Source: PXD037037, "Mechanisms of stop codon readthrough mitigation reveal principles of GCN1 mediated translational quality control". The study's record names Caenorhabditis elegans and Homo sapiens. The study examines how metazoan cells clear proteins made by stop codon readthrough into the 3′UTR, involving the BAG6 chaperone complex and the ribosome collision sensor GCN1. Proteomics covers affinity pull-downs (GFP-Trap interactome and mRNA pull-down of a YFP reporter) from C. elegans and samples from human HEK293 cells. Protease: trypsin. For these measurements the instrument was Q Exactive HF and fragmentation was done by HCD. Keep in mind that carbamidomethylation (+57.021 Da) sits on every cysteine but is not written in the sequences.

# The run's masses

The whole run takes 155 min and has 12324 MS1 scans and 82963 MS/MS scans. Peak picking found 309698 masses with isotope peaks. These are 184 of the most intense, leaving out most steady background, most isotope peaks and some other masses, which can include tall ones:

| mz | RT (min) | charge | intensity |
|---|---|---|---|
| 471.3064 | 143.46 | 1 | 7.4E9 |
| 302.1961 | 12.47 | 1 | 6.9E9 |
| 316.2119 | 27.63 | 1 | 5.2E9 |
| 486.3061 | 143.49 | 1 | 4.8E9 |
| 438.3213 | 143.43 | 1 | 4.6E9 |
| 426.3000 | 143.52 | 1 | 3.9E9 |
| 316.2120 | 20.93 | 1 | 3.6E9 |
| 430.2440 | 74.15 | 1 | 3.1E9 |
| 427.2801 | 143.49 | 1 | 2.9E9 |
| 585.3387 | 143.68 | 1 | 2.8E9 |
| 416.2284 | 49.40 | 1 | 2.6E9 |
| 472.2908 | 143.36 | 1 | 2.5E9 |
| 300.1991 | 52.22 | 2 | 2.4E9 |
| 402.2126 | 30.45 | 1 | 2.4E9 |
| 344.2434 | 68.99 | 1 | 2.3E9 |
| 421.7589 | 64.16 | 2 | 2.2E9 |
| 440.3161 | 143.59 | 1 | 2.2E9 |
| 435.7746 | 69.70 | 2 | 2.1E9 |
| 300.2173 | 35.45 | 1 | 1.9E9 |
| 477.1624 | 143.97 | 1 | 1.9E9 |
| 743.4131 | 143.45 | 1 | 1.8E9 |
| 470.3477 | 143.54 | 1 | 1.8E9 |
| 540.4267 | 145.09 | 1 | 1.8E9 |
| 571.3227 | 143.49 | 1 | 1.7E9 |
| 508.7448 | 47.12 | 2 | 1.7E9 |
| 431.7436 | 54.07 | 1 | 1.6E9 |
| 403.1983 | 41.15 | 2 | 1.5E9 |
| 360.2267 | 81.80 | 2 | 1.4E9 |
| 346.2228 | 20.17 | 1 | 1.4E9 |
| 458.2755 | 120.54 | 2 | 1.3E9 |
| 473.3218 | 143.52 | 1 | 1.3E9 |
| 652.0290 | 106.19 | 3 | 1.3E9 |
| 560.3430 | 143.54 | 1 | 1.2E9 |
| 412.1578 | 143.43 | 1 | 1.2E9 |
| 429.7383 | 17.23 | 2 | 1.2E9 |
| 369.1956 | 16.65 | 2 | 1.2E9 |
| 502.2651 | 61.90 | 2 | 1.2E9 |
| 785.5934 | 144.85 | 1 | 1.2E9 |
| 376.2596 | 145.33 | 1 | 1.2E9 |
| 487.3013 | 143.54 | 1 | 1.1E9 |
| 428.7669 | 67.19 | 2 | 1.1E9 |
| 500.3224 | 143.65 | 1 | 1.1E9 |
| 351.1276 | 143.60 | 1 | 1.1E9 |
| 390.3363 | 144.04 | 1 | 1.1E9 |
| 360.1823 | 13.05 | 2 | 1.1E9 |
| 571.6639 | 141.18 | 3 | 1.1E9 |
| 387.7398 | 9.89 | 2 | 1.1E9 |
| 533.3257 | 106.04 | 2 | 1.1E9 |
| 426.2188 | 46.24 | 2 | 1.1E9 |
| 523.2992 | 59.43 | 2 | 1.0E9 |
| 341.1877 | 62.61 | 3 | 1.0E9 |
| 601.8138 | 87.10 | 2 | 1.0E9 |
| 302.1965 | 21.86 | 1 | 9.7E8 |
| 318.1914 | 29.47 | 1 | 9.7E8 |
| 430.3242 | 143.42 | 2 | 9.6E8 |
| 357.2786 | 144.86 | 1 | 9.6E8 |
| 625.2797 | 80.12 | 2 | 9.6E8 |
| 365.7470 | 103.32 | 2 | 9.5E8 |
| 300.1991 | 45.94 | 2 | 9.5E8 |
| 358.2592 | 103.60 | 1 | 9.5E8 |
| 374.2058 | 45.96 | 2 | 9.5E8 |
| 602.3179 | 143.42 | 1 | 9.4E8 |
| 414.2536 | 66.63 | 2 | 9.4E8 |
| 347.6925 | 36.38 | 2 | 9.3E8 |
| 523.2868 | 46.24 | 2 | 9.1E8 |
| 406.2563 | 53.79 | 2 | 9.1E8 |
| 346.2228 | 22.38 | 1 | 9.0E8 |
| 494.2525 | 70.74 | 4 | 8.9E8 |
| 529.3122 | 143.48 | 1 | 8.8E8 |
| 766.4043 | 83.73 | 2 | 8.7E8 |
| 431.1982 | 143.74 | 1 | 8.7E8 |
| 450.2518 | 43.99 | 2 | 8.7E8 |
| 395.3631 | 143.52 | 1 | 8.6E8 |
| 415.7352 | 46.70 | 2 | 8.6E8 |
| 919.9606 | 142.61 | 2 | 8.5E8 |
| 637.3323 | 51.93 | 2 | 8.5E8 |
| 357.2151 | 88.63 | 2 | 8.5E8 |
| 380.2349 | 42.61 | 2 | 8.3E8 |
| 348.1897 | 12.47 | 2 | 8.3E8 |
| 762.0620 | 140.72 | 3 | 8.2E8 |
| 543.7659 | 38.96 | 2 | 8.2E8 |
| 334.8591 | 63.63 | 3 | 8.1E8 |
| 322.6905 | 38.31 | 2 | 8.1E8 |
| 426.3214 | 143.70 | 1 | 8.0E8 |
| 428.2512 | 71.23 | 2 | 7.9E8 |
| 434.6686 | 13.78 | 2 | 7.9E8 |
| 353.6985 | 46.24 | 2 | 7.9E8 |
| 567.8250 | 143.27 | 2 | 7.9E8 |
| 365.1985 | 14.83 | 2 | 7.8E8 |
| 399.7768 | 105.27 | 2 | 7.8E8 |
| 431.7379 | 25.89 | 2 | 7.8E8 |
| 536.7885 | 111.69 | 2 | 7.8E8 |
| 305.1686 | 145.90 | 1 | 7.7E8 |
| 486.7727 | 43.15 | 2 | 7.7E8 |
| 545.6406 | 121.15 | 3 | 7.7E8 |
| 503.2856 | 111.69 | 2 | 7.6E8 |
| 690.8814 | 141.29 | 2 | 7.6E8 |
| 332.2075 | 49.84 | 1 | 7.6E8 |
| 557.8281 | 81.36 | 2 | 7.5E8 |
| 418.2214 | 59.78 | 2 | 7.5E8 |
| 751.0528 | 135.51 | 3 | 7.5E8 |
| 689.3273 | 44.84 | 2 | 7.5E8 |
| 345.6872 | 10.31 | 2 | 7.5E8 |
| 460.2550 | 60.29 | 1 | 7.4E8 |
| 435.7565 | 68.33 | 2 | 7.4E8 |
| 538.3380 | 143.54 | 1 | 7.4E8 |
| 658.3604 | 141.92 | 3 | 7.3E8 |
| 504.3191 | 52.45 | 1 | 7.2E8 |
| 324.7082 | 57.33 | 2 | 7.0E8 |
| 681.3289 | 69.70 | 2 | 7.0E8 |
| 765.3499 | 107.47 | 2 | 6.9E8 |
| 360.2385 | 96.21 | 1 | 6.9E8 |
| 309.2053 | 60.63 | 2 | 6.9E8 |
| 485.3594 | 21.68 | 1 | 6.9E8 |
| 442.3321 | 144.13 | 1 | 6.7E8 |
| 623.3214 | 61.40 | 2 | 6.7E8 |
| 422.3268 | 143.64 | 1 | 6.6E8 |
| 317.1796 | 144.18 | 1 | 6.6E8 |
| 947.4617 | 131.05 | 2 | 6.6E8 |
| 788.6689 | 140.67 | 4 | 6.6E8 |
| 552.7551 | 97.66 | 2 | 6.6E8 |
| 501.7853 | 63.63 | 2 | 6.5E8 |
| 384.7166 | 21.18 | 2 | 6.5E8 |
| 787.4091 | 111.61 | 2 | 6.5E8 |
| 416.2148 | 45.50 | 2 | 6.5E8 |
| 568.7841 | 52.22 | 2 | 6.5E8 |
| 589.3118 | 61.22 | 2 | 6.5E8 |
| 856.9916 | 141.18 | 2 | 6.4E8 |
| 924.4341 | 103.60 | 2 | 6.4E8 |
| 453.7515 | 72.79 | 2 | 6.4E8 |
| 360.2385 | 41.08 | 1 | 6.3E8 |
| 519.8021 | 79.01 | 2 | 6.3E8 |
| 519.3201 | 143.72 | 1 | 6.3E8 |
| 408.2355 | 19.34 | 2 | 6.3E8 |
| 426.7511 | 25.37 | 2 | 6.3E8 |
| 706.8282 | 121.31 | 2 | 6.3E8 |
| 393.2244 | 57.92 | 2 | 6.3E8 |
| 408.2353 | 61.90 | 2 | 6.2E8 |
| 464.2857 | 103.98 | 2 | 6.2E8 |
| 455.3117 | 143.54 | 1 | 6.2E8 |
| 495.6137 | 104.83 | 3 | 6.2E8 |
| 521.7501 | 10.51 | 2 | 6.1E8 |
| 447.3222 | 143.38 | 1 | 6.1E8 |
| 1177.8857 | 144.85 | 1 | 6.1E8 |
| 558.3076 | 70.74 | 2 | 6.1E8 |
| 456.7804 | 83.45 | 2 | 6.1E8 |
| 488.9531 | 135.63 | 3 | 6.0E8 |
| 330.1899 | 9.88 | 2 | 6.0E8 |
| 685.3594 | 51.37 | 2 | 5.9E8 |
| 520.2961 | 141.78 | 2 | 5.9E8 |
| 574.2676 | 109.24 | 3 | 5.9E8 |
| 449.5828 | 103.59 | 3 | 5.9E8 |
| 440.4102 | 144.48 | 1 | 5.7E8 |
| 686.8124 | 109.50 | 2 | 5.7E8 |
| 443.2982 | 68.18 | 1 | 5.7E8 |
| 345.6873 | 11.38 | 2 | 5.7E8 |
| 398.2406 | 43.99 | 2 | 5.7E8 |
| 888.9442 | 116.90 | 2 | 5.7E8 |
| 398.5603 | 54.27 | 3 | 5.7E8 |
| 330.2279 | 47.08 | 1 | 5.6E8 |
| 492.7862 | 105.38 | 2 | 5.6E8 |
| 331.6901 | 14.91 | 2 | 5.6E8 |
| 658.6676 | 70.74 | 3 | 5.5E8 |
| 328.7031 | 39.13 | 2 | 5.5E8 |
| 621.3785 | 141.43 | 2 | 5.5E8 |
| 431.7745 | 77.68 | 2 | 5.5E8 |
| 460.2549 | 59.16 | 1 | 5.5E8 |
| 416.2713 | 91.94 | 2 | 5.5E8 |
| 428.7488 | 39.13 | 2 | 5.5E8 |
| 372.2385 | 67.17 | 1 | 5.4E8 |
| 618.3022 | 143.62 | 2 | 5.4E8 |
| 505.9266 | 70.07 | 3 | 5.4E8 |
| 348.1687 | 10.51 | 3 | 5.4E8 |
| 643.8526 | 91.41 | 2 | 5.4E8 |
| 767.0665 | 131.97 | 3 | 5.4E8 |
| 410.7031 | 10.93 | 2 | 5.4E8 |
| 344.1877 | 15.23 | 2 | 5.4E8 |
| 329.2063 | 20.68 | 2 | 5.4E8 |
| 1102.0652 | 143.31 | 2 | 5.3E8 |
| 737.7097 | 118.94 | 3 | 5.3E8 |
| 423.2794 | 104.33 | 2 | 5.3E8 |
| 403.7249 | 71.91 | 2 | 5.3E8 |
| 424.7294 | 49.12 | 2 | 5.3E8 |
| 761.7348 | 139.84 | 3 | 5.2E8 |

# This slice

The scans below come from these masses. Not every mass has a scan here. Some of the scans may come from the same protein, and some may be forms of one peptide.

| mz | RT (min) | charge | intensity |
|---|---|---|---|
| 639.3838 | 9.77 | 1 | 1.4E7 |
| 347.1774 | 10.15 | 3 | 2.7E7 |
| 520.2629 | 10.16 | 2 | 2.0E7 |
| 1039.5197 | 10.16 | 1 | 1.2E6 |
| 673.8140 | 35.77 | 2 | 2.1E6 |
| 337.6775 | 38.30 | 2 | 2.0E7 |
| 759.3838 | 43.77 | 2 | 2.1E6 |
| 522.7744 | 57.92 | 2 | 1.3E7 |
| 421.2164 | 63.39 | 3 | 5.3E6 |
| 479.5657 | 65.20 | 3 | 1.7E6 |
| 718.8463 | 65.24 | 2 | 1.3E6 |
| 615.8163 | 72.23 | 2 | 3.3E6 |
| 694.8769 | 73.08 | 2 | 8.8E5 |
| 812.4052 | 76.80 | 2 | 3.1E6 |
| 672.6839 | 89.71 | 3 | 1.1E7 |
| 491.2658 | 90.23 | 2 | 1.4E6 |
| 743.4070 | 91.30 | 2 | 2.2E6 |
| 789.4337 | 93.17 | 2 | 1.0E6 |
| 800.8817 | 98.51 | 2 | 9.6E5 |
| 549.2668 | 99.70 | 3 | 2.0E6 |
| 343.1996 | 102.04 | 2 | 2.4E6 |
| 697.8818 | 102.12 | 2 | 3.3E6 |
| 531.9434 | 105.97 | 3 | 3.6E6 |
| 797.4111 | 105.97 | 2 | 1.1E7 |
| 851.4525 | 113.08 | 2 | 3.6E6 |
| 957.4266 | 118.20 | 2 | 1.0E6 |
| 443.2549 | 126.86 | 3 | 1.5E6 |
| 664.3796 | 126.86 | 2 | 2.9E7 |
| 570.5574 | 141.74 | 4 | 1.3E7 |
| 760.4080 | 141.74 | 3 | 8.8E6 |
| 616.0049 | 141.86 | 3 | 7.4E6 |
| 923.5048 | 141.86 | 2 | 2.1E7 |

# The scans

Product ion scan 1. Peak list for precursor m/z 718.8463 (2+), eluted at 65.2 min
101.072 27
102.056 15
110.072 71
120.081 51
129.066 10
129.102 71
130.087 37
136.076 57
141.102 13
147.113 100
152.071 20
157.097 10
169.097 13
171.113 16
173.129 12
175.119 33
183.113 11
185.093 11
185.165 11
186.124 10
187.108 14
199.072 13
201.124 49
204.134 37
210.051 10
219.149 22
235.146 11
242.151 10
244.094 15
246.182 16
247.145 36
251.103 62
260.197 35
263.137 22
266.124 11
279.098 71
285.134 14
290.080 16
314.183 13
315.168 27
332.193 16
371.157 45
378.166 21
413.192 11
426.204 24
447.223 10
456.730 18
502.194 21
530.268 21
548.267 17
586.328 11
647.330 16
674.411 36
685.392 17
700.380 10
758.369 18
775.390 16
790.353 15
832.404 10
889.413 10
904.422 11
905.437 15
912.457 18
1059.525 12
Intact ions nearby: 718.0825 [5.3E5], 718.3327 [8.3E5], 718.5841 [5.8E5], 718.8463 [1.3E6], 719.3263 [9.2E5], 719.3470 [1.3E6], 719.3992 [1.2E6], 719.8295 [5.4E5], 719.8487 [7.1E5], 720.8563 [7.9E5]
Annotation: 147.113 [y1 +K], 204.134 [y2 +G], 332.193 [y3 +Q], 447.223 [y4 +D], 548.267 [y5 +T], 647.330 [y6 +V], 775.390 [y7 +Q], 912.457 [y8 +H], 456.730 [y8^2], 1059.525 [y9 +F], 530.268 [y9^2], 279.098 [b2 +DY], 378.166 [b3 +V], 790.353 [b6 +FHQ], 889.413 [b7 +V], 129.102 [y1-H2O], 130.087 [y1-NH3], 186.124 [y2-H2O], 187.108 [y2-NH3], 314.183 [y3-H2O], 315.168 [y3-NH3], 758.369 [y7-NH3], 251.103 [a2], 173.129 [internal-VT-CO], 183.113 [internal-VT-H2O], 201.124 [internal-VT], 219.149 [internal-VF-CO], 235.146 [internal-YV-CO], 244.094 [internal-DQ], 247.145 [internal-VF], 263.137 [internal-YV], 266.124 [internal-HQ], 285.134 [internal-FH], 413.192 [internal-FHQ], 101.072 [imm(Q)], 110.072 [imm(H)], 120.081 [imm(F)], 136.076 [imm(Y)]
Call: DYVFHQVTDQGK
Match confidence: 0.99

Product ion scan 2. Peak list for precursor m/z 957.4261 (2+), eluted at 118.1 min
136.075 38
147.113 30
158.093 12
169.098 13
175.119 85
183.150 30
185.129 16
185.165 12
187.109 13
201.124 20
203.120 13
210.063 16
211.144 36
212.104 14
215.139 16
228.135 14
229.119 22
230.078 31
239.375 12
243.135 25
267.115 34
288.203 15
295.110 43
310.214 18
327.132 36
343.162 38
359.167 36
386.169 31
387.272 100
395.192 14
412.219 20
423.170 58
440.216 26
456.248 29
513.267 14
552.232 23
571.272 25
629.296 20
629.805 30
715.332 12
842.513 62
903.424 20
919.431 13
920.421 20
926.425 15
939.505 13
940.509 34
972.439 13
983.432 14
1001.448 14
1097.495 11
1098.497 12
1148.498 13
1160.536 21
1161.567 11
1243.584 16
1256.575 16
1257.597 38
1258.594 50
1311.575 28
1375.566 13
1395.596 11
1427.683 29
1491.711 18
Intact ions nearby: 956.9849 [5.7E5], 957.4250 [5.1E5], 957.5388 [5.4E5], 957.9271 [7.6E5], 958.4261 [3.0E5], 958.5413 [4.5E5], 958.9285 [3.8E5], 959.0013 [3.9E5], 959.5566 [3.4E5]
Annotation: 147.113 [y1 +K], 456.248 [y4 +PPD], 513.267 [y5 +G], 1375.566 [y12], 230.078 [b2 +DN], 327.132 [b3 +P], 440.216 [b4 +L], 1311.575 [y12-CH4SO], 412.219 [a4], 136.075 [imm(Y)]
Call: DNPLVYFGNM(ox)M(ox)SGPPDK
Match confidence: 0.65

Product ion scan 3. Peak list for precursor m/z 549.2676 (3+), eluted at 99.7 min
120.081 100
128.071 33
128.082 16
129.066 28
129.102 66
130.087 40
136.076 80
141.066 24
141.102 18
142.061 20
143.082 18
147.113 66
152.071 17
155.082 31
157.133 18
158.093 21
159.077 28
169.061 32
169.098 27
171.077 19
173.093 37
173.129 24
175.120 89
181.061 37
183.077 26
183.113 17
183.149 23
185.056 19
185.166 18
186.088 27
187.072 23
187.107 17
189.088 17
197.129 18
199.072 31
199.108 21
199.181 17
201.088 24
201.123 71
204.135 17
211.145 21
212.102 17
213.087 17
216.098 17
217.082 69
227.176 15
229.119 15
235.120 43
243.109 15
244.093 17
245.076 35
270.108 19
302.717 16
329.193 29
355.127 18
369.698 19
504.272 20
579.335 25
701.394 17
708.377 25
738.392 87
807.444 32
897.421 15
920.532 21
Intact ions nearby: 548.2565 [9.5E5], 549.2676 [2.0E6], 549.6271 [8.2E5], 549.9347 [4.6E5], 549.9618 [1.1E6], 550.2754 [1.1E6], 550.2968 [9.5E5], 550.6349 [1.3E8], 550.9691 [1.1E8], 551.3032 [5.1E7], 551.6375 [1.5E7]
Annotation: 175.120 [y1 +R], 504.272 [y4 +ISE], 738.392 [y6 +PH], 369.698 [y6^2], 245.076 [b2 +DE], 158.093 [y1-NH3], 217.082 [a2], 120.081 [imm(F)]
Call: DETSTNFLPHISER
Match confidence: 0.45

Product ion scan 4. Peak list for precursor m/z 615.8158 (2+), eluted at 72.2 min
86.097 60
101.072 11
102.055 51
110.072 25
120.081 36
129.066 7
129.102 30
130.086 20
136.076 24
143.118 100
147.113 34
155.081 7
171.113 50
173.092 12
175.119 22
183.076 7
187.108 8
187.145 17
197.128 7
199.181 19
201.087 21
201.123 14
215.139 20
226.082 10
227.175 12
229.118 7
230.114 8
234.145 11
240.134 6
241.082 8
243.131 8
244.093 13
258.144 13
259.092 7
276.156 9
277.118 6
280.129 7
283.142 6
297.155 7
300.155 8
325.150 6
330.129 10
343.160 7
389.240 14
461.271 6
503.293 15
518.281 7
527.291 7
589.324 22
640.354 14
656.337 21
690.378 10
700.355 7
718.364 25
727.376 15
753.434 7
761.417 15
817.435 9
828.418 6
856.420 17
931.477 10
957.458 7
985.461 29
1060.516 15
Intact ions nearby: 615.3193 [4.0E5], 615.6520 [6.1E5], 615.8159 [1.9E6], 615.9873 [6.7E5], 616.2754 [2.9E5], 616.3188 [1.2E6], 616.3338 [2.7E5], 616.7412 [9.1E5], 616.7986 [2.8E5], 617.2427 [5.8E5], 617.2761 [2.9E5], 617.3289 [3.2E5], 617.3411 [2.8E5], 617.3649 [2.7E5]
Annotation: 147.113 [y1 +K], 276.156 [y2 +E], 389.240 [y3 +L], 518.281 [y4 +E], 589.324 [y5 +A], 718.364 [y6 +E], 817.435 [y7 +V], 931.477 [y8 +N], 1060.516 [y9 +E], 171.113 [b2 +AV], 300.155 [b3 +E], 129.102 [y1-H2O], 130.086 [y1-NH3], 258.144 [y2-H2O], 700.355 [y6-H2O], 143.118 [a2], 325.150 [internal-VEN-H2O], 330.129 [internal-EAE], 343.160 [internal-VEN], 86.097 [imm(L/I)], 102.055 [imm(E)]
Call: AVENVEAELEK
Match confidence: 0.99

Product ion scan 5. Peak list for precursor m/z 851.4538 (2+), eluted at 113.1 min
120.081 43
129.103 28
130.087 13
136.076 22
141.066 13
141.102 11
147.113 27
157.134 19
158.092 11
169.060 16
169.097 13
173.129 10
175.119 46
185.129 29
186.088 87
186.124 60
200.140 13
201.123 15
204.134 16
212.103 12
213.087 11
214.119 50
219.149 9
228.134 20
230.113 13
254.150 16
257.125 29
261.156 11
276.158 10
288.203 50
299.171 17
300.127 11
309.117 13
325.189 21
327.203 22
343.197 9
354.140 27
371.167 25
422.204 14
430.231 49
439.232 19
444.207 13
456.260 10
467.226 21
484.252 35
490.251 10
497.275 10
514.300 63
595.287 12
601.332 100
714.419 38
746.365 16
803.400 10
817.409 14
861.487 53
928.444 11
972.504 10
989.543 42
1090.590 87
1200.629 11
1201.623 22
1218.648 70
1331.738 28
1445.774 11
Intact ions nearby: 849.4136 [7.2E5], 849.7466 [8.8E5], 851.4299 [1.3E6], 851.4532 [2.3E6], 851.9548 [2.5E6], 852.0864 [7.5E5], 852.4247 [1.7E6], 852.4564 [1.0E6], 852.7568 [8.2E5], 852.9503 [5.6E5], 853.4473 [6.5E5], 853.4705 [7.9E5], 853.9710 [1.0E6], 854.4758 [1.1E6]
Annotation: 175.119 [y1 +R], 288.203 [y2 +I], 514.300 [y4 +PE], 601.332 [y5 +S], 714.419 [y6 +I], 861.487 [y7 +F], 989.543 [y8 +Q], 1090.590 [y9 +T], 1218.648 [y10 +Q], 1331.738 [y11 +L], 1445.774 [y12 +N], 186.088 [b2 +AN], 257.125 [b3 +A], 371.167 [b4 +N], 484.252 [b5 +L], 497.275 [y4-NH3], 1200.629 [y10-H2O], 1201.623 [y10-NH3], 169.060 [b2-NH3], 354.140 [b4-NH3], 467.226 [b5-NH3], 595.287 [b6-NH3], 158.092 [a2], 456.260 [a5], 173.129 [internal-IS-CO], 200.140 [internal-NL-CO], 201.123 [internal-IS], 212.103 [internal-QT-H2O], 228.134 [internal-NL], 230.113 [internal-QT], 299.171 [internal-ANL], 325.189 [internal-LQT-H2O], 343.197 [internal-LQT], 120.081 [imm(F)]
Call: ANANLQTQFISPEIR
Match confidence: 0.99

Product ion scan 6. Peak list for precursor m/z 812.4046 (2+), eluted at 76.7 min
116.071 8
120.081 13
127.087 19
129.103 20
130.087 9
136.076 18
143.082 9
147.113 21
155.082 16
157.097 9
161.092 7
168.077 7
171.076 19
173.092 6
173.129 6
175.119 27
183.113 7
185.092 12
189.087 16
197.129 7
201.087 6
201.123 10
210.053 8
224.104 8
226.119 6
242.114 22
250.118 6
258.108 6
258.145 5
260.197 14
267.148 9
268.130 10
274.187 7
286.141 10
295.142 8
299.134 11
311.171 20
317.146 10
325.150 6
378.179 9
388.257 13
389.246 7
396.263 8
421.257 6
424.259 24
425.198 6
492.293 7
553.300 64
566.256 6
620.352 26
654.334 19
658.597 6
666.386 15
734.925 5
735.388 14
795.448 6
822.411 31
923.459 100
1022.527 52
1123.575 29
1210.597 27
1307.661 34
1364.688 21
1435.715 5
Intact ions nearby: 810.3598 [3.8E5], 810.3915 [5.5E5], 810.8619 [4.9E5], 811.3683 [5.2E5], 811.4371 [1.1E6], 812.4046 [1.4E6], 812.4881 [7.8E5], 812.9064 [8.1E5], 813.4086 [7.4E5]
Annotation: 175.119 [y1 +R], 274.187 [y2 +V], 421.257 [y3 +F], 492.293 [y4 +A], 620.352 [y5 +Q], 822.411 [y7 +SD], 923.459 [y8 +T], 1022.527 [y9 +V], 1123.575 [y10 +T], 1210.597 [y11 +S], 1307.661 [y12 +P], 654.334 [y12^2], 1364.688 [y13 +G], 1435.715 [y14 +A], 189.087 [b2 +ST], 317.146 [b4 +AG], 171.076 [b2-H2O], 242.114 [b3-H2O], 299.134 [b4-H2O], 161.092 [a2], 127.087 [internal-GP-CO], 155.082 [internal-GP], 157.097 [internal-PS-CO], 173.092 [internal-TA], 173.129 [internal-TV-CO], 183.113 [internal-TV-H2O], 185.092 [internal-PS], 201.123 [internal-TV], 226.119 [internal-AGP], 268.130 [internal-PST-H2O], 286.141 [internal-PST], 120.081 [imm(F)]
Call: STAGPSTVTSDQAFVR
Match confidence: 0.99

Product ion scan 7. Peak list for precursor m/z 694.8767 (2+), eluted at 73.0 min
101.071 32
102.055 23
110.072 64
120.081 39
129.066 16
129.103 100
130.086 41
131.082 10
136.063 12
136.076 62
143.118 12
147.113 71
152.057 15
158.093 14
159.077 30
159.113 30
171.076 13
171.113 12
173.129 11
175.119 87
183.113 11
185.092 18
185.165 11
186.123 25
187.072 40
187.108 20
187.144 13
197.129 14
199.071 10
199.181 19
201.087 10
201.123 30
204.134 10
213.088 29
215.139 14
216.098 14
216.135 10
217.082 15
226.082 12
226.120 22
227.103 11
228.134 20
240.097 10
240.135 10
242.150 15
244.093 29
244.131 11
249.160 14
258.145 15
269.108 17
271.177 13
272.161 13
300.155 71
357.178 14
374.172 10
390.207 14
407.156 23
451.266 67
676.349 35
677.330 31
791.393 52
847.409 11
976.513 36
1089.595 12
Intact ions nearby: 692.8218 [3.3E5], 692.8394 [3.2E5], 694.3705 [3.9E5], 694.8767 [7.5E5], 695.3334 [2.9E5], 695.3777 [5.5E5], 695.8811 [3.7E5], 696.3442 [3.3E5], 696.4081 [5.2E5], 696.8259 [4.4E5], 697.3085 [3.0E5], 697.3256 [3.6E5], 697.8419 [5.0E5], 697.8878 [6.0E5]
Annotation: 147.113 [y1 +K], 791.393 [y7], 976.513 [y9 +GK], 1089.595 [y10 +I], 187.072 [b2 +GE], 300.155 [b3 +L], 129.103 [y1-H2O], 130.086 [y1-NH3], 258.145 [y2-H2O], 159.077 [a2], 272.161 [a3], 374.172 [internal-PEF], 102.055 [imm(E)], 120.081 [imm(F)]
Call: GELIGKPEFAAEK
Match confidence: 0.90

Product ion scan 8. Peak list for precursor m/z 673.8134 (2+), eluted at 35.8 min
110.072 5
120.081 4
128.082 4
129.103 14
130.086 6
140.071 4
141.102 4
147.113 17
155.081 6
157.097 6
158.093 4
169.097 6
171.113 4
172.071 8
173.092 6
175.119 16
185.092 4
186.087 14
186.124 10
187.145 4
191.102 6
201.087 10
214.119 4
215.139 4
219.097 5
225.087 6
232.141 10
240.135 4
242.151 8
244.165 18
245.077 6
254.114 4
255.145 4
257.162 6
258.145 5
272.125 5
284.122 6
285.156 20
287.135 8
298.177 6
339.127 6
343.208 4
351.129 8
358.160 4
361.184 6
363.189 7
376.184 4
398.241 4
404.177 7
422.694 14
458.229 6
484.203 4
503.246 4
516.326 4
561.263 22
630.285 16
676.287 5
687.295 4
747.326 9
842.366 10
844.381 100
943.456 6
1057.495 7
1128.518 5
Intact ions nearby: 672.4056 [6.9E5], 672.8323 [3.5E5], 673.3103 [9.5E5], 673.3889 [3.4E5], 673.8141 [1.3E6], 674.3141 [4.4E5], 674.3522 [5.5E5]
Annotation: -
Call: none found

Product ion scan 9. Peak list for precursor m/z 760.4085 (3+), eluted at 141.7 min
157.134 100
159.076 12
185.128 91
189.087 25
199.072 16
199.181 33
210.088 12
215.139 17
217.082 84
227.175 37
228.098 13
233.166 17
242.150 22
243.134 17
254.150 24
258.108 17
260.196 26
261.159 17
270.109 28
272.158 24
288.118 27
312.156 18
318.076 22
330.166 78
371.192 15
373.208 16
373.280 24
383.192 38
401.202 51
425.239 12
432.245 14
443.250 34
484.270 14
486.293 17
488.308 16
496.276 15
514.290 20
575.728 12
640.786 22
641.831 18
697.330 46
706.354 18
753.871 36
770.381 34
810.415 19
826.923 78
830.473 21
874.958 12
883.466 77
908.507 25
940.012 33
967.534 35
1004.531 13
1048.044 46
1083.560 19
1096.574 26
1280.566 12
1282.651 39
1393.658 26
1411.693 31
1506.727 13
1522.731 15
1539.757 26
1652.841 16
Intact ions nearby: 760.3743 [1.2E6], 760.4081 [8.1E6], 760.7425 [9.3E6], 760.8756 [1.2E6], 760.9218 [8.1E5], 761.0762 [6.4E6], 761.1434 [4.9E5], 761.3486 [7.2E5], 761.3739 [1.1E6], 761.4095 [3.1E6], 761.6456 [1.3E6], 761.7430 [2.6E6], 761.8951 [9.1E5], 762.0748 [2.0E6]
Annotation: 260.196 [y2 +LK], 373.280 [y3 +L], 488.308 [y4 +D], 830.473 [y7 +ARD], 967.534 [y8 +H], 484.270 [y8^2], 1096.574 [y9 +E], 1282.651 [y10 +W], 641.831 [y10^2], 1411.693 [y11 +E], 706.354 [y11^2], 1539.757 [y12 +Q], 770.381 [y12^2], 1652.841 [y13 +L], 826.923 [y13^2], 883.466 [y14^2 +L], 940.012 [y15^2 +I], 1004.531 [y16^2 +E], 1048.044 [y17^2 +S], 1083.560 [y18^2 +A], 185.128 [b2 +LA], 272.158 [b3 +S], 401.202 [b4 +E], 514.290 [b5 +I], 1522.731 [y12-NH3], 874.958 [y14-NH3^2], 254.150 [b3-H2O], 383.192 [b4-H2O], 496.276 [b5-H2O], 157.134 [a2], 373.208 [a4], 486.293 [a5], 159.076 [internal-AS], 189.087 [internal-SE-CO], 199.072 [internal-SE-H2O], 199.181 [internal-IL-CO], 215.139 [internal-EI-CO], 217.082 [internal-SE], 227.175 [internal-IL], 242.150 [internal-LQ], 243.134 [internal-EI], 258.108 [internal-QE], 270.109 [internal-ASE-H2O], 288.118 [internal-ASE], 312.156 [internal-SEI-H2O], 330.166 [internal-SEI], 371.192 [internal-LQE], 443.250 [internal-SEIL]
Call: LASEILLQEWEHARDDLLK
Match confidence: 0.99

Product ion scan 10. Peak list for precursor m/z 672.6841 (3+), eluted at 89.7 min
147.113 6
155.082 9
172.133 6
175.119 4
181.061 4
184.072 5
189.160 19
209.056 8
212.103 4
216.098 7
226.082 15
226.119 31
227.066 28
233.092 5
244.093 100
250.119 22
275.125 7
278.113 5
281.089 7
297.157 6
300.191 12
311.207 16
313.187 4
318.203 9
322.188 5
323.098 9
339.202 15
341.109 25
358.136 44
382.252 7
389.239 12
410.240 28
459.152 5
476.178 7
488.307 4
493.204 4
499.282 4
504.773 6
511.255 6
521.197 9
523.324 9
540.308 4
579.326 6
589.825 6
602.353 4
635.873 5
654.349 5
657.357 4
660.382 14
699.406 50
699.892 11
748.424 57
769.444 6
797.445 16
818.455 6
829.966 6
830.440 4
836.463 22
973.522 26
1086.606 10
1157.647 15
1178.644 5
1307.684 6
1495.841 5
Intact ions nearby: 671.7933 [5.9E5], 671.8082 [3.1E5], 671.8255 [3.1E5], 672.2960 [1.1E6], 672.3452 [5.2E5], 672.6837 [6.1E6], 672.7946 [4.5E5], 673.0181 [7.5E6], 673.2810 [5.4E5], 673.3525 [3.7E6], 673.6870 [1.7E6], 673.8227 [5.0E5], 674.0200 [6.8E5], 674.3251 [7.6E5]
Annotation: -
Call: unknown

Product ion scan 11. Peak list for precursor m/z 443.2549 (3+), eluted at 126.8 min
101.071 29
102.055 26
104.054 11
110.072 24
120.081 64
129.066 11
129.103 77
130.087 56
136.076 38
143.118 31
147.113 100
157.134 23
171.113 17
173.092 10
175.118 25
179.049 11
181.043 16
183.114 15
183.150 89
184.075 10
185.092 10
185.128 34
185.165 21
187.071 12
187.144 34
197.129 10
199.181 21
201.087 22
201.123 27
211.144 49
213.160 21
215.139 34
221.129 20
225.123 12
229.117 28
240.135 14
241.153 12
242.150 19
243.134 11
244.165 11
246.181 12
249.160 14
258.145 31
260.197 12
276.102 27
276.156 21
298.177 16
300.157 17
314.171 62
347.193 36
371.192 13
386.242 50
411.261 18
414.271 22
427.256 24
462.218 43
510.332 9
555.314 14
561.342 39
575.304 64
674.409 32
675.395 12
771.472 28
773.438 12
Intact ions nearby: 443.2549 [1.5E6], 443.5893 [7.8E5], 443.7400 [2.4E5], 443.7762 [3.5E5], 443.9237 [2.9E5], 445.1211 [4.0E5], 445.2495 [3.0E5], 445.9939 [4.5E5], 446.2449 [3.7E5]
Annotation: 147.113 [y1 +K], 276.156 [y2 +E], 347.193 [y3 +A], 462.218 [y4 +D], 575.304 [y5 +L], 773.438 [y7 +VV], 185.128 [b2 +LA], 314.171 [b3 +E], 427.256 [b4 +L], 555.314 [b5 +Q], 129.103 [y1-H2O], 130.087 [y1-NH3], 258.145 [y2-H2O], 157.134 [a2], 300.157 [internal-LDA], 371.192 [internal-ELQ], 101.071 [imm(Q)], 102.055 [imm(E)]
Call: LAELQVVLDAEK
Match confidence: 0.99

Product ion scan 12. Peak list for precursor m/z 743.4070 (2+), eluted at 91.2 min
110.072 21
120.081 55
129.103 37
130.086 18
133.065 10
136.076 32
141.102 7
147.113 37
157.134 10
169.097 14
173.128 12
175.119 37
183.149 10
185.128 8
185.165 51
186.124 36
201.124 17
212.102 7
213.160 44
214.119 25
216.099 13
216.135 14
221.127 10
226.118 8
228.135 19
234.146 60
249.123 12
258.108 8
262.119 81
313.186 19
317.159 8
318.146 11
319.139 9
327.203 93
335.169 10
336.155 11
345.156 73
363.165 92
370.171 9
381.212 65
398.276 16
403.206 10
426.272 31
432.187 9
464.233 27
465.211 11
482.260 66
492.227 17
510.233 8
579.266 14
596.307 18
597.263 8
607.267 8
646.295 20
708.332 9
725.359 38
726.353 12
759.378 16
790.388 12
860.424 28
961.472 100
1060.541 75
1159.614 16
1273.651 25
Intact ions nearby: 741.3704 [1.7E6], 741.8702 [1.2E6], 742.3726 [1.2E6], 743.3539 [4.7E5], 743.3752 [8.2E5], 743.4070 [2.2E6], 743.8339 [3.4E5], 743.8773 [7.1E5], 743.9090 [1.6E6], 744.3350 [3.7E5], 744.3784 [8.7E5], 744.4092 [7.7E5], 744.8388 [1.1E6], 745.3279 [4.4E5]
Annotation: 175.119 [y1 +R], 403.206 [y4 +NGG], 646.295 [y6 +NE], 759.378 [y7 +I], 860.424 [y8 +T], 961.472 [y9 +T], 1060.541 [y10 +V], 1159.614 [y11 +V], 1273.651 [y12 +N], 213.160 [b2 +VI], 327.203 [b3 +N], 426.272 [b4 +V], 185.165 [a2], 398.276 [a4], 313.186 [internal-NVV]
Call: VINVVTTINENGGR
Match confidence: 0.99

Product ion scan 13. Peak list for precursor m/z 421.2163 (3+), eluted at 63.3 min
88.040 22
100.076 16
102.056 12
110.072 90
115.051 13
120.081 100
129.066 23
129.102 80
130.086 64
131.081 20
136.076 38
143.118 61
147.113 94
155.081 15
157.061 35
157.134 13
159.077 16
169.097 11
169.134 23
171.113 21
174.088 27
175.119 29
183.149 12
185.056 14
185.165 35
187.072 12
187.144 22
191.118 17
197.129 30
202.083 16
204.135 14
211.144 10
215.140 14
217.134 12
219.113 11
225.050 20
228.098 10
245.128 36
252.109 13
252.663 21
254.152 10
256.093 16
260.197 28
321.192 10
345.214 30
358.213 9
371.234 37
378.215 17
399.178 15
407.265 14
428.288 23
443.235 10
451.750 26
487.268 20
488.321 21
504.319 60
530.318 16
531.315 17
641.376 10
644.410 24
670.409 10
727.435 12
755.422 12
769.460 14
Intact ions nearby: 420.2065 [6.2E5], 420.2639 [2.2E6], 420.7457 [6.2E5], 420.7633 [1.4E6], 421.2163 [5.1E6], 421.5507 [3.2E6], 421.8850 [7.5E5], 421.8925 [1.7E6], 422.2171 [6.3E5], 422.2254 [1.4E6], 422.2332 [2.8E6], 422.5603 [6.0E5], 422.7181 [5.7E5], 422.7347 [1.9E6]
Annotation: 147.113 [y1 +K], 260.197 [y2 +I], 407.265 [y3 +F], 204.135 [y3^2], 504.319 [y4 +P], 252.663 [y4^2], 641.376 [y5 +H], 321.192 [y5^2], 755.422 [y6 +N], 378.215 [y6^2], 451.750 [y7^2 +F], 487.268 [y8^2 +A], 202.083 [b2 +NS], 129.102 [y1-H2O], 130.086 [y1-NH3], 443.235 [y7-NH3^2], 185.056 [b2-NH3], 174.088 [a2], 131.081 [internal-SA-CO], 159.077 [internal-SA], 191.118 [internal-AF-CO], 217.134 [internal-PF-CO], 219.113 [internal-AF], 245.128 [internal-PF], 252.109 [internal-NH], 358.213 [internal-PFI], 399.178 [internal-FNH], 110.072 [imm(H)], 120.081 [imm(F)]
Call: NSSAFNHPFIK
Match confidence: 0.99

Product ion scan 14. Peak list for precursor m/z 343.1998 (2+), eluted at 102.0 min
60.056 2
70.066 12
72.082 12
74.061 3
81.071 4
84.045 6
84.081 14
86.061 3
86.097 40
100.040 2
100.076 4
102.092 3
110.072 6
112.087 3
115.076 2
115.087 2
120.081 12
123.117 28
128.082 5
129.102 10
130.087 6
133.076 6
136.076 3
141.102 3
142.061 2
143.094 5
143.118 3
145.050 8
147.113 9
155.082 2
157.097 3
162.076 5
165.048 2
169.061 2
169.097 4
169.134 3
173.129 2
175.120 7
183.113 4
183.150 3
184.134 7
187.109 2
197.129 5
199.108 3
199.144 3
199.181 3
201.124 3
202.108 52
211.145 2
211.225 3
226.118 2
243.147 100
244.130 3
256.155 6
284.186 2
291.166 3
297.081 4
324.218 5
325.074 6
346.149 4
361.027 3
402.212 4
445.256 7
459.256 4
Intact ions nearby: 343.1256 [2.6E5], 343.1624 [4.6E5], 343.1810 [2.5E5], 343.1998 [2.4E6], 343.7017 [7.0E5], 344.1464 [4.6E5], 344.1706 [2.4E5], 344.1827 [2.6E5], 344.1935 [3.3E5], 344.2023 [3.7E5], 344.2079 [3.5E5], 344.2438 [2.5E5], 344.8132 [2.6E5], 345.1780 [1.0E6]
Annotation: -
Call: unknown

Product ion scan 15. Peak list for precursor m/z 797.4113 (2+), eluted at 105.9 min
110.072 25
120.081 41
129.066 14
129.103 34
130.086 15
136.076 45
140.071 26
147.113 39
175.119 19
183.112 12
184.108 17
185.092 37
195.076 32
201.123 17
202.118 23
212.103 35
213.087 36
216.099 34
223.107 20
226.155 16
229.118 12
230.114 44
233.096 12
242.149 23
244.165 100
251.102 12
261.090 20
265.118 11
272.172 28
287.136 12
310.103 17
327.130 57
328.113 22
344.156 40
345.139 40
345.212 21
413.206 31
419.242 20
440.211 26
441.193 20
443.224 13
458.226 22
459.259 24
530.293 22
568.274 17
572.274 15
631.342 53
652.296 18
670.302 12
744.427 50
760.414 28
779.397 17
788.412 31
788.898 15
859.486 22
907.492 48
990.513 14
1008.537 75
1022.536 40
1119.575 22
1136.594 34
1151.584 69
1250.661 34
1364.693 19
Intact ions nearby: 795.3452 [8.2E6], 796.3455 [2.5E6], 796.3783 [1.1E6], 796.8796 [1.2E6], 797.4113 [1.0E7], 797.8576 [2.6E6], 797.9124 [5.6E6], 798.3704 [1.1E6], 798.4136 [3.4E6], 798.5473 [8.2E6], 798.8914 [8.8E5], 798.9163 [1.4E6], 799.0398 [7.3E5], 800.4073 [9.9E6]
Annotation: 175.119 [y1 +R], 272.172 [y2 +P], 419.242 [y3 +F], 760.414 [y6 +NQV], 859.486 [y7 +V], 1022.536 [y8 +Y], 1151.584 [y9 +E], 1250.661 [y10 +V], 216.099 [b2 +TN], 344.156 [b3 +Q], 443.224 [b4 +V], 572.274 [b5 +E], 327.130 [b3-NH3], 788.412 [parent-H2O^2], 788.898 [parent-NH3^2], 120.081 [imm(F)], 136.076 [imm(Y)]
Call: TNQVEYVNQVFPR
Match confidence: 0.90

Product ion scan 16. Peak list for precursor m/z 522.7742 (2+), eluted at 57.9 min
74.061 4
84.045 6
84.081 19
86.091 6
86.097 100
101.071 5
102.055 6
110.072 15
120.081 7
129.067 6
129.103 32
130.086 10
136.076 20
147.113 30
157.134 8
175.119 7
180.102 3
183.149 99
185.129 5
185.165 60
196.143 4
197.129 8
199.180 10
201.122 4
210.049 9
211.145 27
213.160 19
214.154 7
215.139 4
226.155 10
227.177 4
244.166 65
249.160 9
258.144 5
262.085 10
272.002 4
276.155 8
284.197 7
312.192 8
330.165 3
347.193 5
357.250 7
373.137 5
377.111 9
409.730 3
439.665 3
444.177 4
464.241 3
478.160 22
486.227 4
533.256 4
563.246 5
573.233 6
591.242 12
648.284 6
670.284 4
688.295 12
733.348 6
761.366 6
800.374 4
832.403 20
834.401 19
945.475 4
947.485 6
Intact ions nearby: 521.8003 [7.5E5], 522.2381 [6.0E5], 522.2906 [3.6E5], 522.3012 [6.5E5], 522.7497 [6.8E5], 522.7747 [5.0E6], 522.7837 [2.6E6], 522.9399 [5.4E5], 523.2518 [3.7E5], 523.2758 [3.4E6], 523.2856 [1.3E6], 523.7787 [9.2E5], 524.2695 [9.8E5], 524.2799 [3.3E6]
Annotation: 147.113 [y1 +K], 244.166 [y2 +P], 357.250 [y3 +I], 733.348 [y6 +CTD], 834.401 [y7 +T], 947.485 [y8 +I], 211.145 [b2 +PI], 312.192 [b3 +T], 688.295 [b6 +CTD], 129.103 [y1-H2O], 130.086 [y1-NH3], 226.155 [y2-H2O], 670.284 [b6-H2O], 183.149 [a2], 284.197 [a3], 197.129 [internal-IT-H2O], 215.139 [internal-IT], 262.085 [internal-TC], 330.165 [internal-TDI], 377.111 [internal-CTD], 478.160 [internal-TCTD], 74.061 [imm(T)], 84.081 [imm(K-NH3)], 86.097 [imm(L/I)]
Call: PITCTDIPK
Match confidence: 0.99
Probably mixed in: VIAIDDAAEK [z=2] - 213.160 [b2], 276.155 [y2], 347.193 [y3], 533.256 [y5], 648.284 [y6], 761.366 [y7], 832.403 [y8]

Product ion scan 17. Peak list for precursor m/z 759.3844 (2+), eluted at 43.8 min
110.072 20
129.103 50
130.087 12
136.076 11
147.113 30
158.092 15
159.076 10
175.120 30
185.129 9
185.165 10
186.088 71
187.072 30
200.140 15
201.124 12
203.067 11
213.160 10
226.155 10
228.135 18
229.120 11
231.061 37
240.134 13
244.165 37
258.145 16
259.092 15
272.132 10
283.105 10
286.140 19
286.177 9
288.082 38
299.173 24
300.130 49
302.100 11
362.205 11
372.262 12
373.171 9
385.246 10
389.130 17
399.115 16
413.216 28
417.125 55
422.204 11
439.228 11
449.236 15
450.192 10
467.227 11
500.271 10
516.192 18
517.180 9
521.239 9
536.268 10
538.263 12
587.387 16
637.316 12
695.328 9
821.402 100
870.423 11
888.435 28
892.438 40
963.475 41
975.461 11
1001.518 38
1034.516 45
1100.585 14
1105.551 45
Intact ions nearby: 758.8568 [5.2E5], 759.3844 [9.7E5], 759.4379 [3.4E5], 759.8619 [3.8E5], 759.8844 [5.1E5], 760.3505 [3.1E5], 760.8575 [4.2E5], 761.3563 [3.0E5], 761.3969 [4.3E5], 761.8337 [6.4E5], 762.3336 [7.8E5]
Annotation: 147.113 [y1 +K], 362.205 [y4 +GAS], 449.236 [y5 +S], 536.268 [y6 +S], 637.316 [y7 +T], 821.402 [y9 +PS], 892.438 [y10 +A], 963.475 [y11 +A], 1034.516 [y12 +A], 1105.551 [y13 +A], 186.088 [b2 +NA], 300.130 [b3 +N], 413.216 [b4 +L], 129.103 [y1-H2O], 130.087 [y1-NH3], 283.105 [b3-NH3], 467.227 [b5-NH3], 538.263 [b6-NH3], 158.092 [a2], 272.132 [a3], 159.076 [internal-AS], 185.129 [internal-LA], 200.140 [internal-NL-CO], 228.135 [internal-NL], 240.134 [internal-AAP], 286.140 [internal-PST], 299.173 [internal-ANL], 373.171 [internal-PSTS]
Call: NANLAAAAPSTSSGASK
Match confidence: 0.99

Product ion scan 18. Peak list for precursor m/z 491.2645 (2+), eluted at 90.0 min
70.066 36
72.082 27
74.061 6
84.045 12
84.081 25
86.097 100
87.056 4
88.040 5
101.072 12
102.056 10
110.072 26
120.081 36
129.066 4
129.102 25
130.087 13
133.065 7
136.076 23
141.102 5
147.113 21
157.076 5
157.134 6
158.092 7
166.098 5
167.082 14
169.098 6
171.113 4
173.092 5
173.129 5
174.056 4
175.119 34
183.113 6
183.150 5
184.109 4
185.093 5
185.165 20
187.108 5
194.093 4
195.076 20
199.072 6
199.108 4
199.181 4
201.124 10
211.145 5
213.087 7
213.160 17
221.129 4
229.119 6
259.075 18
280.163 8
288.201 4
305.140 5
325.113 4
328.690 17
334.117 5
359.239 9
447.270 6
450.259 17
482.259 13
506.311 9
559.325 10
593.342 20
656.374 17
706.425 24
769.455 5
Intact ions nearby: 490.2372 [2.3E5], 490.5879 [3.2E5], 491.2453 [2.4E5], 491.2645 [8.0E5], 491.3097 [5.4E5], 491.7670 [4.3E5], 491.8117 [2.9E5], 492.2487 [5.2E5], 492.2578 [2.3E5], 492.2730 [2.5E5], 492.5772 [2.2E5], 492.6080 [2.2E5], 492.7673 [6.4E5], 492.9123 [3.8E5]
Annotation: 175.119 [y1 +R], 288.201 [y2 +I], 359.239 [y3 +A], 506.311 [y4 +F], 593.342 [y5 +S], 706.425 [y6 +L], 158.092 [y1-NH3], 259.075 [b2-NH3], 101.072 [a1], 482.259 [parent-H2O^2], 84.045 [imm(Q-NH3)], 86.097 [imm(L/I)], 120.081 [imm(F)]
Call: QM(ox)LSFAIR
Match confidence: 0.99

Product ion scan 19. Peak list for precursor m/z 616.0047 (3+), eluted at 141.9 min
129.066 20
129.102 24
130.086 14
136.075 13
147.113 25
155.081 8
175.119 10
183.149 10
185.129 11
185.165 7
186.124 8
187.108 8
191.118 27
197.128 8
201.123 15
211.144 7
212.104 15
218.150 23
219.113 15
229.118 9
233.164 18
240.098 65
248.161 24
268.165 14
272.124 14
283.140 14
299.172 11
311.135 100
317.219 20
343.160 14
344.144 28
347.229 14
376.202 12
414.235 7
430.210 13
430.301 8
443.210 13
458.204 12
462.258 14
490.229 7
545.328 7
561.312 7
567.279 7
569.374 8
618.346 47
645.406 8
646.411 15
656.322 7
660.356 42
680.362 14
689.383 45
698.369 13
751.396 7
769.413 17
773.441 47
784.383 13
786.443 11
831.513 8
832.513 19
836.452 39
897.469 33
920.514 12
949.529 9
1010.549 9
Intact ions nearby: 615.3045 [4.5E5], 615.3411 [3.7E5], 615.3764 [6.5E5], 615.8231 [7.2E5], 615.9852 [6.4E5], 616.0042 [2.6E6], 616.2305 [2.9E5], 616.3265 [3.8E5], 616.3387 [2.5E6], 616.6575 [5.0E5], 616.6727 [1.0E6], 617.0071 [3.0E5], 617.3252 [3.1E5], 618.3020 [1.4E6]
Annotation: 147.113 [y1 +K], 248.161 [y2 +T], 347.229 [y3 +V], 462.258 [y4 +D], 618.346 [y6 +GV], 689.383 [y7 +A], 836.452 [y8 +F], 949.529 [y9 +I], 211.144 [b2 +LP], 268.165 [b3 +G], 698.369 [b7], 769.413 [b8 +A], 897.469 [b9 +Q], 1010.549 [b10 +I], 129.102 [y1-H2O], 130.086 [y1-NH3], 680.362 [b7-H2O], 751.396 [b8-H2O], 183.149 [a2], 272.124 [internal-GVD], 343.160 [internal-AGVD], 414.235 [internal-TAQI]
Call: LPGISETAQIFAGVDVTK
Match confidence: 0.99

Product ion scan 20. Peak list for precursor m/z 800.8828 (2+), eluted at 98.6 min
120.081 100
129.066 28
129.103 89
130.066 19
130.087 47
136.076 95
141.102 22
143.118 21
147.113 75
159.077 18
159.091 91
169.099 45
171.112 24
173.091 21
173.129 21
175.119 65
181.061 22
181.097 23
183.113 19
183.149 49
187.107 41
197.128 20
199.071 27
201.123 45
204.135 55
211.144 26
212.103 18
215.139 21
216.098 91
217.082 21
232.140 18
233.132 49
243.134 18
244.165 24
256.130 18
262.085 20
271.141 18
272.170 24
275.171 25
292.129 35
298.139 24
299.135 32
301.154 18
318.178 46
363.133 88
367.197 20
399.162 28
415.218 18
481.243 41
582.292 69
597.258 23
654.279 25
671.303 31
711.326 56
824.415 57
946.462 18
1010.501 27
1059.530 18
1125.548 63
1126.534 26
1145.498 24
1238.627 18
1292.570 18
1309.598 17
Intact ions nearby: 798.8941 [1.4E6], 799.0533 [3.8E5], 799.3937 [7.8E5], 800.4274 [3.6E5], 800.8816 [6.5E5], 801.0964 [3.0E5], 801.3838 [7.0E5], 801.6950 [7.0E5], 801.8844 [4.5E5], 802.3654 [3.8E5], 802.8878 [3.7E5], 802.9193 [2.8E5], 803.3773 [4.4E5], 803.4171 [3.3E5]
Annotation: 147.113 [y1 +K], 204.135 [y2 +G], 318.178 [y3 +N], 481.243 [y4 +Y], 582.292 [y5 +T], 711.326 [y6 +E], 824.415 [y7 +I], 1125.548 [y10 +DSV], 1238.627 [y11 +I], 216.098 [b2 +TN], 363.133 [b3 +M(ox)], 129.103 [y1-H2O], 130.087 [y1-NH3], 187.107 [y2-NH3], 301.154 [y3-NH3], 199.071 [b2-NH3], 299.135 [b3-CH4SO], 415.218 [internal-IDSV], 136.076 [imm(Y)]
Call: TNM(ox)IDSVIETYNGK
Match confidence: 0.99

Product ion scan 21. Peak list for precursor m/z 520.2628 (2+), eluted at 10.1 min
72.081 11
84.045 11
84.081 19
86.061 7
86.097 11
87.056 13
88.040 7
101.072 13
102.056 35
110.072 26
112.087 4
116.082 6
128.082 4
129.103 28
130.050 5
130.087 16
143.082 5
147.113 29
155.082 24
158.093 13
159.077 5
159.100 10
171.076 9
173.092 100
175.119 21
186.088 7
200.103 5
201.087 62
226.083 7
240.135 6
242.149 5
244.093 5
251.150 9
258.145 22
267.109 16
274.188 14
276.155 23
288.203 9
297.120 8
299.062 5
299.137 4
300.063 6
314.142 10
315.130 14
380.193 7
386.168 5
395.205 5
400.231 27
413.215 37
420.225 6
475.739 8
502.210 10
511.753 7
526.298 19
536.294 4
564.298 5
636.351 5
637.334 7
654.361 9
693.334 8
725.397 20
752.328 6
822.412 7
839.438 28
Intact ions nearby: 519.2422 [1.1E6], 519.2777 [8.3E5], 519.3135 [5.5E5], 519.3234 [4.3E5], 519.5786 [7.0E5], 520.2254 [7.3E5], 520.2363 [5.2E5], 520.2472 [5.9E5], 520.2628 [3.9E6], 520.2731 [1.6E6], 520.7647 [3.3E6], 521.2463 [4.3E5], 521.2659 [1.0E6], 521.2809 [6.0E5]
Annotation: 147.113 [y1 +K], 276.155 [y2 +E], 413.215 [y3 +H], 526.298 [y4 +L], 654.361 [y5 +Q], 725.397 [y6 +A], 839.438 [y7 +N], 420.225 [y7^2], 201.087 [b2 +AE], 315.130 [b3 +N], 386.168 [b4 +A], 129.103 [y1-H2O], 130.087 [y1-NH3], 258.145 [y2-H2O], 395.205 [y3-H2O], 636.351 [y5-H2O], 637.334 [y5-NH3], 822.412 [y7-NH3], 475.739 [y8-H2O^2], 297.120 [b3-H2O], 173.092 [a2], 511.753 [parent-NH3^2], 158.093 [internal-NA-CO], 186.088 [internal-NA], 200.103 [internal-AQ], 226.083 [internal-EN-H2O], 242.149 [internal-QL], 244.093 [internal-EN], 251.150 [internal-LH], 267.109 [internal-HE], 380.193 [internal-LHE], 84.045 [imm(E-H2O)], 84.081 [imm(K-NH3)], 86.097 [imm(L/I)], 87.056 [imm(N)], 101.072 [imm(Q)], 102.056 [imm(E)], 110.072 [imm(H)]
Call: AENAQLHEK
Match confidence: 0.99

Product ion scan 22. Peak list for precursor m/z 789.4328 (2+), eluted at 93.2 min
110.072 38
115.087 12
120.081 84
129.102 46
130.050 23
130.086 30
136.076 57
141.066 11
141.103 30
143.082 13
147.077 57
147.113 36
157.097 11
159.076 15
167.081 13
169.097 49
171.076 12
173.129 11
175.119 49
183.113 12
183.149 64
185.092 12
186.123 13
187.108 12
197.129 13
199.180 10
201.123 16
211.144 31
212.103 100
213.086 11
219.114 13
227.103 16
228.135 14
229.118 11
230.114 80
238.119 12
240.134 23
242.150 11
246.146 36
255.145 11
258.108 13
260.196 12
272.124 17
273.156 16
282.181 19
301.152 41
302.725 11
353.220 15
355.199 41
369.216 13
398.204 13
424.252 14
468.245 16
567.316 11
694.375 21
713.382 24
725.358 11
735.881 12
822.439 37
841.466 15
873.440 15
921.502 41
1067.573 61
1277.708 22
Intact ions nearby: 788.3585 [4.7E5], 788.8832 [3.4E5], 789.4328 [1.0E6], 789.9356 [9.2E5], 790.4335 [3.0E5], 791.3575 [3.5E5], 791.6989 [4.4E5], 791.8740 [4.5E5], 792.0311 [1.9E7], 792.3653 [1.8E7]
Annotation: 147.077 [y1 +Q], 246.146 [y2 +V], 713.382 [y6], 1067.573 [y9 +PEK], 1277.708 [y11 +PI], 159.076 [b2 +AS], 230.114 [b3 +A], 301.152 [b4 +A], 398.204 [b5 +P], 130.050 [y1-NH3], 228.135 [y2-H2O], 229.118 [y2-NH3], 141.066 [b2-H2O], 212.103 [b3-H2O], 273.156 [a4], 240.134 [internal-AAP], 282.181 [internal-API], 353.220 [internal-AAPI], 355.199 [internal-PEK], 468.245 [internal-PEIQ], 567.316 [internal-PEIQV], 694.375 [internal-PEKPEI]
Call: ASAAPIPEKPEIQVQ
Match confidence: 0.99

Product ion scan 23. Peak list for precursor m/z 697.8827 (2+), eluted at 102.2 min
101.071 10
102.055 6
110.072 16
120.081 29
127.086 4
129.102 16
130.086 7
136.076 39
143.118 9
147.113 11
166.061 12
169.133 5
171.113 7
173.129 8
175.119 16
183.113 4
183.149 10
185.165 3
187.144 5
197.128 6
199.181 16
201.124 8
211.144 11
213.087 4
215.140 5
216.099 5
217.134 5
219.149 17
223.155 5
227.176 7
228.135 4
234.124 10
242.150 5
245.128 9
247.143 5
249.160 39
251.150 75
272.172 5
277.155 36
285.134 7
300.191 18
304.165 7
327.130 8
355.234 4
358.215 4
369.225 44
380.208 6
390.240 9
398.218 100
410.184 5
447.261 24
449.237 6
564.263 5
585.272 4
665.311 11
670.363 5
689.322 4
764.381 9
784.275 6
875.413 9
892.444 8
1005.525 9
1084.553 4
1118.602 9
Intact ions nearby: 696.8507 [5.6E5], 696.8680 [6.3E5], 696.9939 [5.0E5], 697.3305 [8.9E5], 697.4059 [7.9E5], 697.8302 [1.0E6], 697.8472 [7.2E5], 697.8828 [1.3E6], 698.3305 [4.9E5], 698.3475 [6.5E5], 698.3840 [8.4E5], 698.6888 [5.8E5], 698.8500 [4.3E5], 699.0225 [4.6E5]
Annotation: 147.113 [y1 +K], 449.237 [y4 +NST], 564.263 [y5 +D], 665.311 [y6 +T], 764.381 [y7 +V], 892.444 [y8 +Q], 1005.525 [y9 +I], 1118.602 [y10 +L], 277.155 [b2 +YI], 390.240 [b3 +L], 129.102 [y1-H2O], 130.086 [y1-NH3], 875.413 [y8-NH3], 249.160 [a2], 355.234 [internal-LIQ], 101.071 [imm(Q)], 136.076 [imm(Y)]
Call: YILIQVTDNSTK
Match confidence: 0.99

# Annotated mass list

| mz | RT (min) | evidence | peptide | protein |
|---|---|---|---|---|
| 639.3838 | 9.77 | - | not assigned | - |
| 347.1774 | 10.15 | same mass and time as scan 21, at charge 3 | AENAQLHEK | tcc-1 |
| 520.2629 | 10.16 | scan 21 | AENAQLHEK | tcc-1 |
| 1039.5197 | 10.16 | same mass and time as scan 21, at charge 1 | AENAQLHEK | tcc-1 |
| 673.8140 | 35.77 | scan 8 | not assigned | - |
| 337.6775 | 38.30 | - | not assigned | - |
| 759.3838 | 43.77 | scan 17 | NANLAAAAPSTSSGASK | tcc-1 |
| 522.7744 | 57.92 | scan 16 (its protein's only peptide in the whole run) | PITCTDIPK | Plasma membrane proteolipid 3 (Q52GX7) (rests on one peptide) |
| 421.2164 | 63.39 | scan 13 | NSSAFNHPFIK | nrf-6 |
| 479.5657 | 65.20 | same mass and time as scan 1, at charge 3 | DYVFHQVTDQGK | panl-3 |
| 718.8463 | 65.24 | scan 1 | DYVFHQVTDQGK | panl-3 |
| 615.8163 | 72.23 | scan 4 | AVENVEAELEK | tcc-1 |
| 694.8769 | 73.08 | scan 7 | GELIGKPEFAAEK | C08E8.4 |
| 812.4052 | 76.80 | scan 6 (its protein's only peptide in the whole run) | STAGPSTVTSDQAFVR | WD_REPEATS_REGION domain-containing protein (A7DT40) (rests on one peptide) |
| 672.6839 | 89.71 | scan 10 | not assigned | - |
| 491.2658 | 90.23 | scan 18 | QM(ox)LSFAIR | nrf-6 |
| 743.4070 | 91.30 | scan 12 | VINVVTTINENGGR | ppfr-2 |
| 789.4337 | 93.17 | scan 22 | ASAAPIPEKPEIQVQ | tcc-1 |
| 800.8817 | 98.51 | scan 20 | TNM(ox)IDSVIETYNGK | eif-3.E |
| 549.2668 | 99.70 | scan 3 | DETSTNFLPHISER (only a guess) | cyy-1 (or a close relative), if the peptide is right |
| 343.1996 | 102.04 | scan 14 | not assigned | - |
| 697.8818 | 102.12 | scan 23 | YILIQVTDNSTK | phip-1 |
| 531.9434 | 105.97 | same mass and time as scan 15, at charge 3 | TNQVEYVNQVFPR | cyy-1 |
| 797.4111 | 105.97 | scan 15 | TNQVEYVNQVFPR | cyy-1 |
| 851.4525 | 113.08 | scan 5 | ANANLQTQFISPEIR | panl-3 |
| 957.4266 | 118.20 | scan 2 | DNPLVYFGNM(ox)M(ox)SGPPDK (uncertain) | nrf-6, if the peptide is right |
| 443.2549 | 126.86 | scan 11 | LAELQVVLDAEK | tcc-1 |
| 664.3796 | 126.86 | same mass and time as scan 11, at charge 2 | LAELQVVLDAEK | tcc-1 |
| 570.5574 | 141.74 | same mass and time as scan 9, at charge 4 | LASEILLQEWEHARDDLLK | eif-3.E |
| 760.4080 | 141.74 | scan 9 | LASEILLQEWEHARDDLLK | eif-3.E |
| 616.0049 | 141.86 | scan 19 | LPGISETAQIFAGVDVTK | sdha-2 |
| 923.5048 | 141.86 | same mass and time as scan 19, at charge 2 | LPGISETAQIFAGVDVTK | sdha-2 |

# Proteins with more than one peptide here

- Scans 1 and 5: 2 peptides of PAN2-PAN3 deadenylation complex subunit PAN3 (panl-3, P34653). These scans cover residues 196-210 and 560-571 of its 632 residues.
- Scans 4, 11, 17, 21 and 22: 5 peptides of Ribosome-binding protein 1 (tcc-1, Q9GRZ9). These scans cover residues 104-118, 344-354, 462-473, 497-513 and 523-531 of its 676 residues.
- Scans 9 and 20: 2 peptides of Eukaryotic translation initiation factor 3 subunit E (eif-3.E, O61820). These scans cover residues 48-61 and 173-191 of its 432 residues.
- Scans 13 and 18: 2 peptides of Nose resistant to fluoxetine protein 6 (nrf-6, Q09225). These scans cover residues 267-274 and 341-351 of its 822 residues. Scan 2 may belong here too.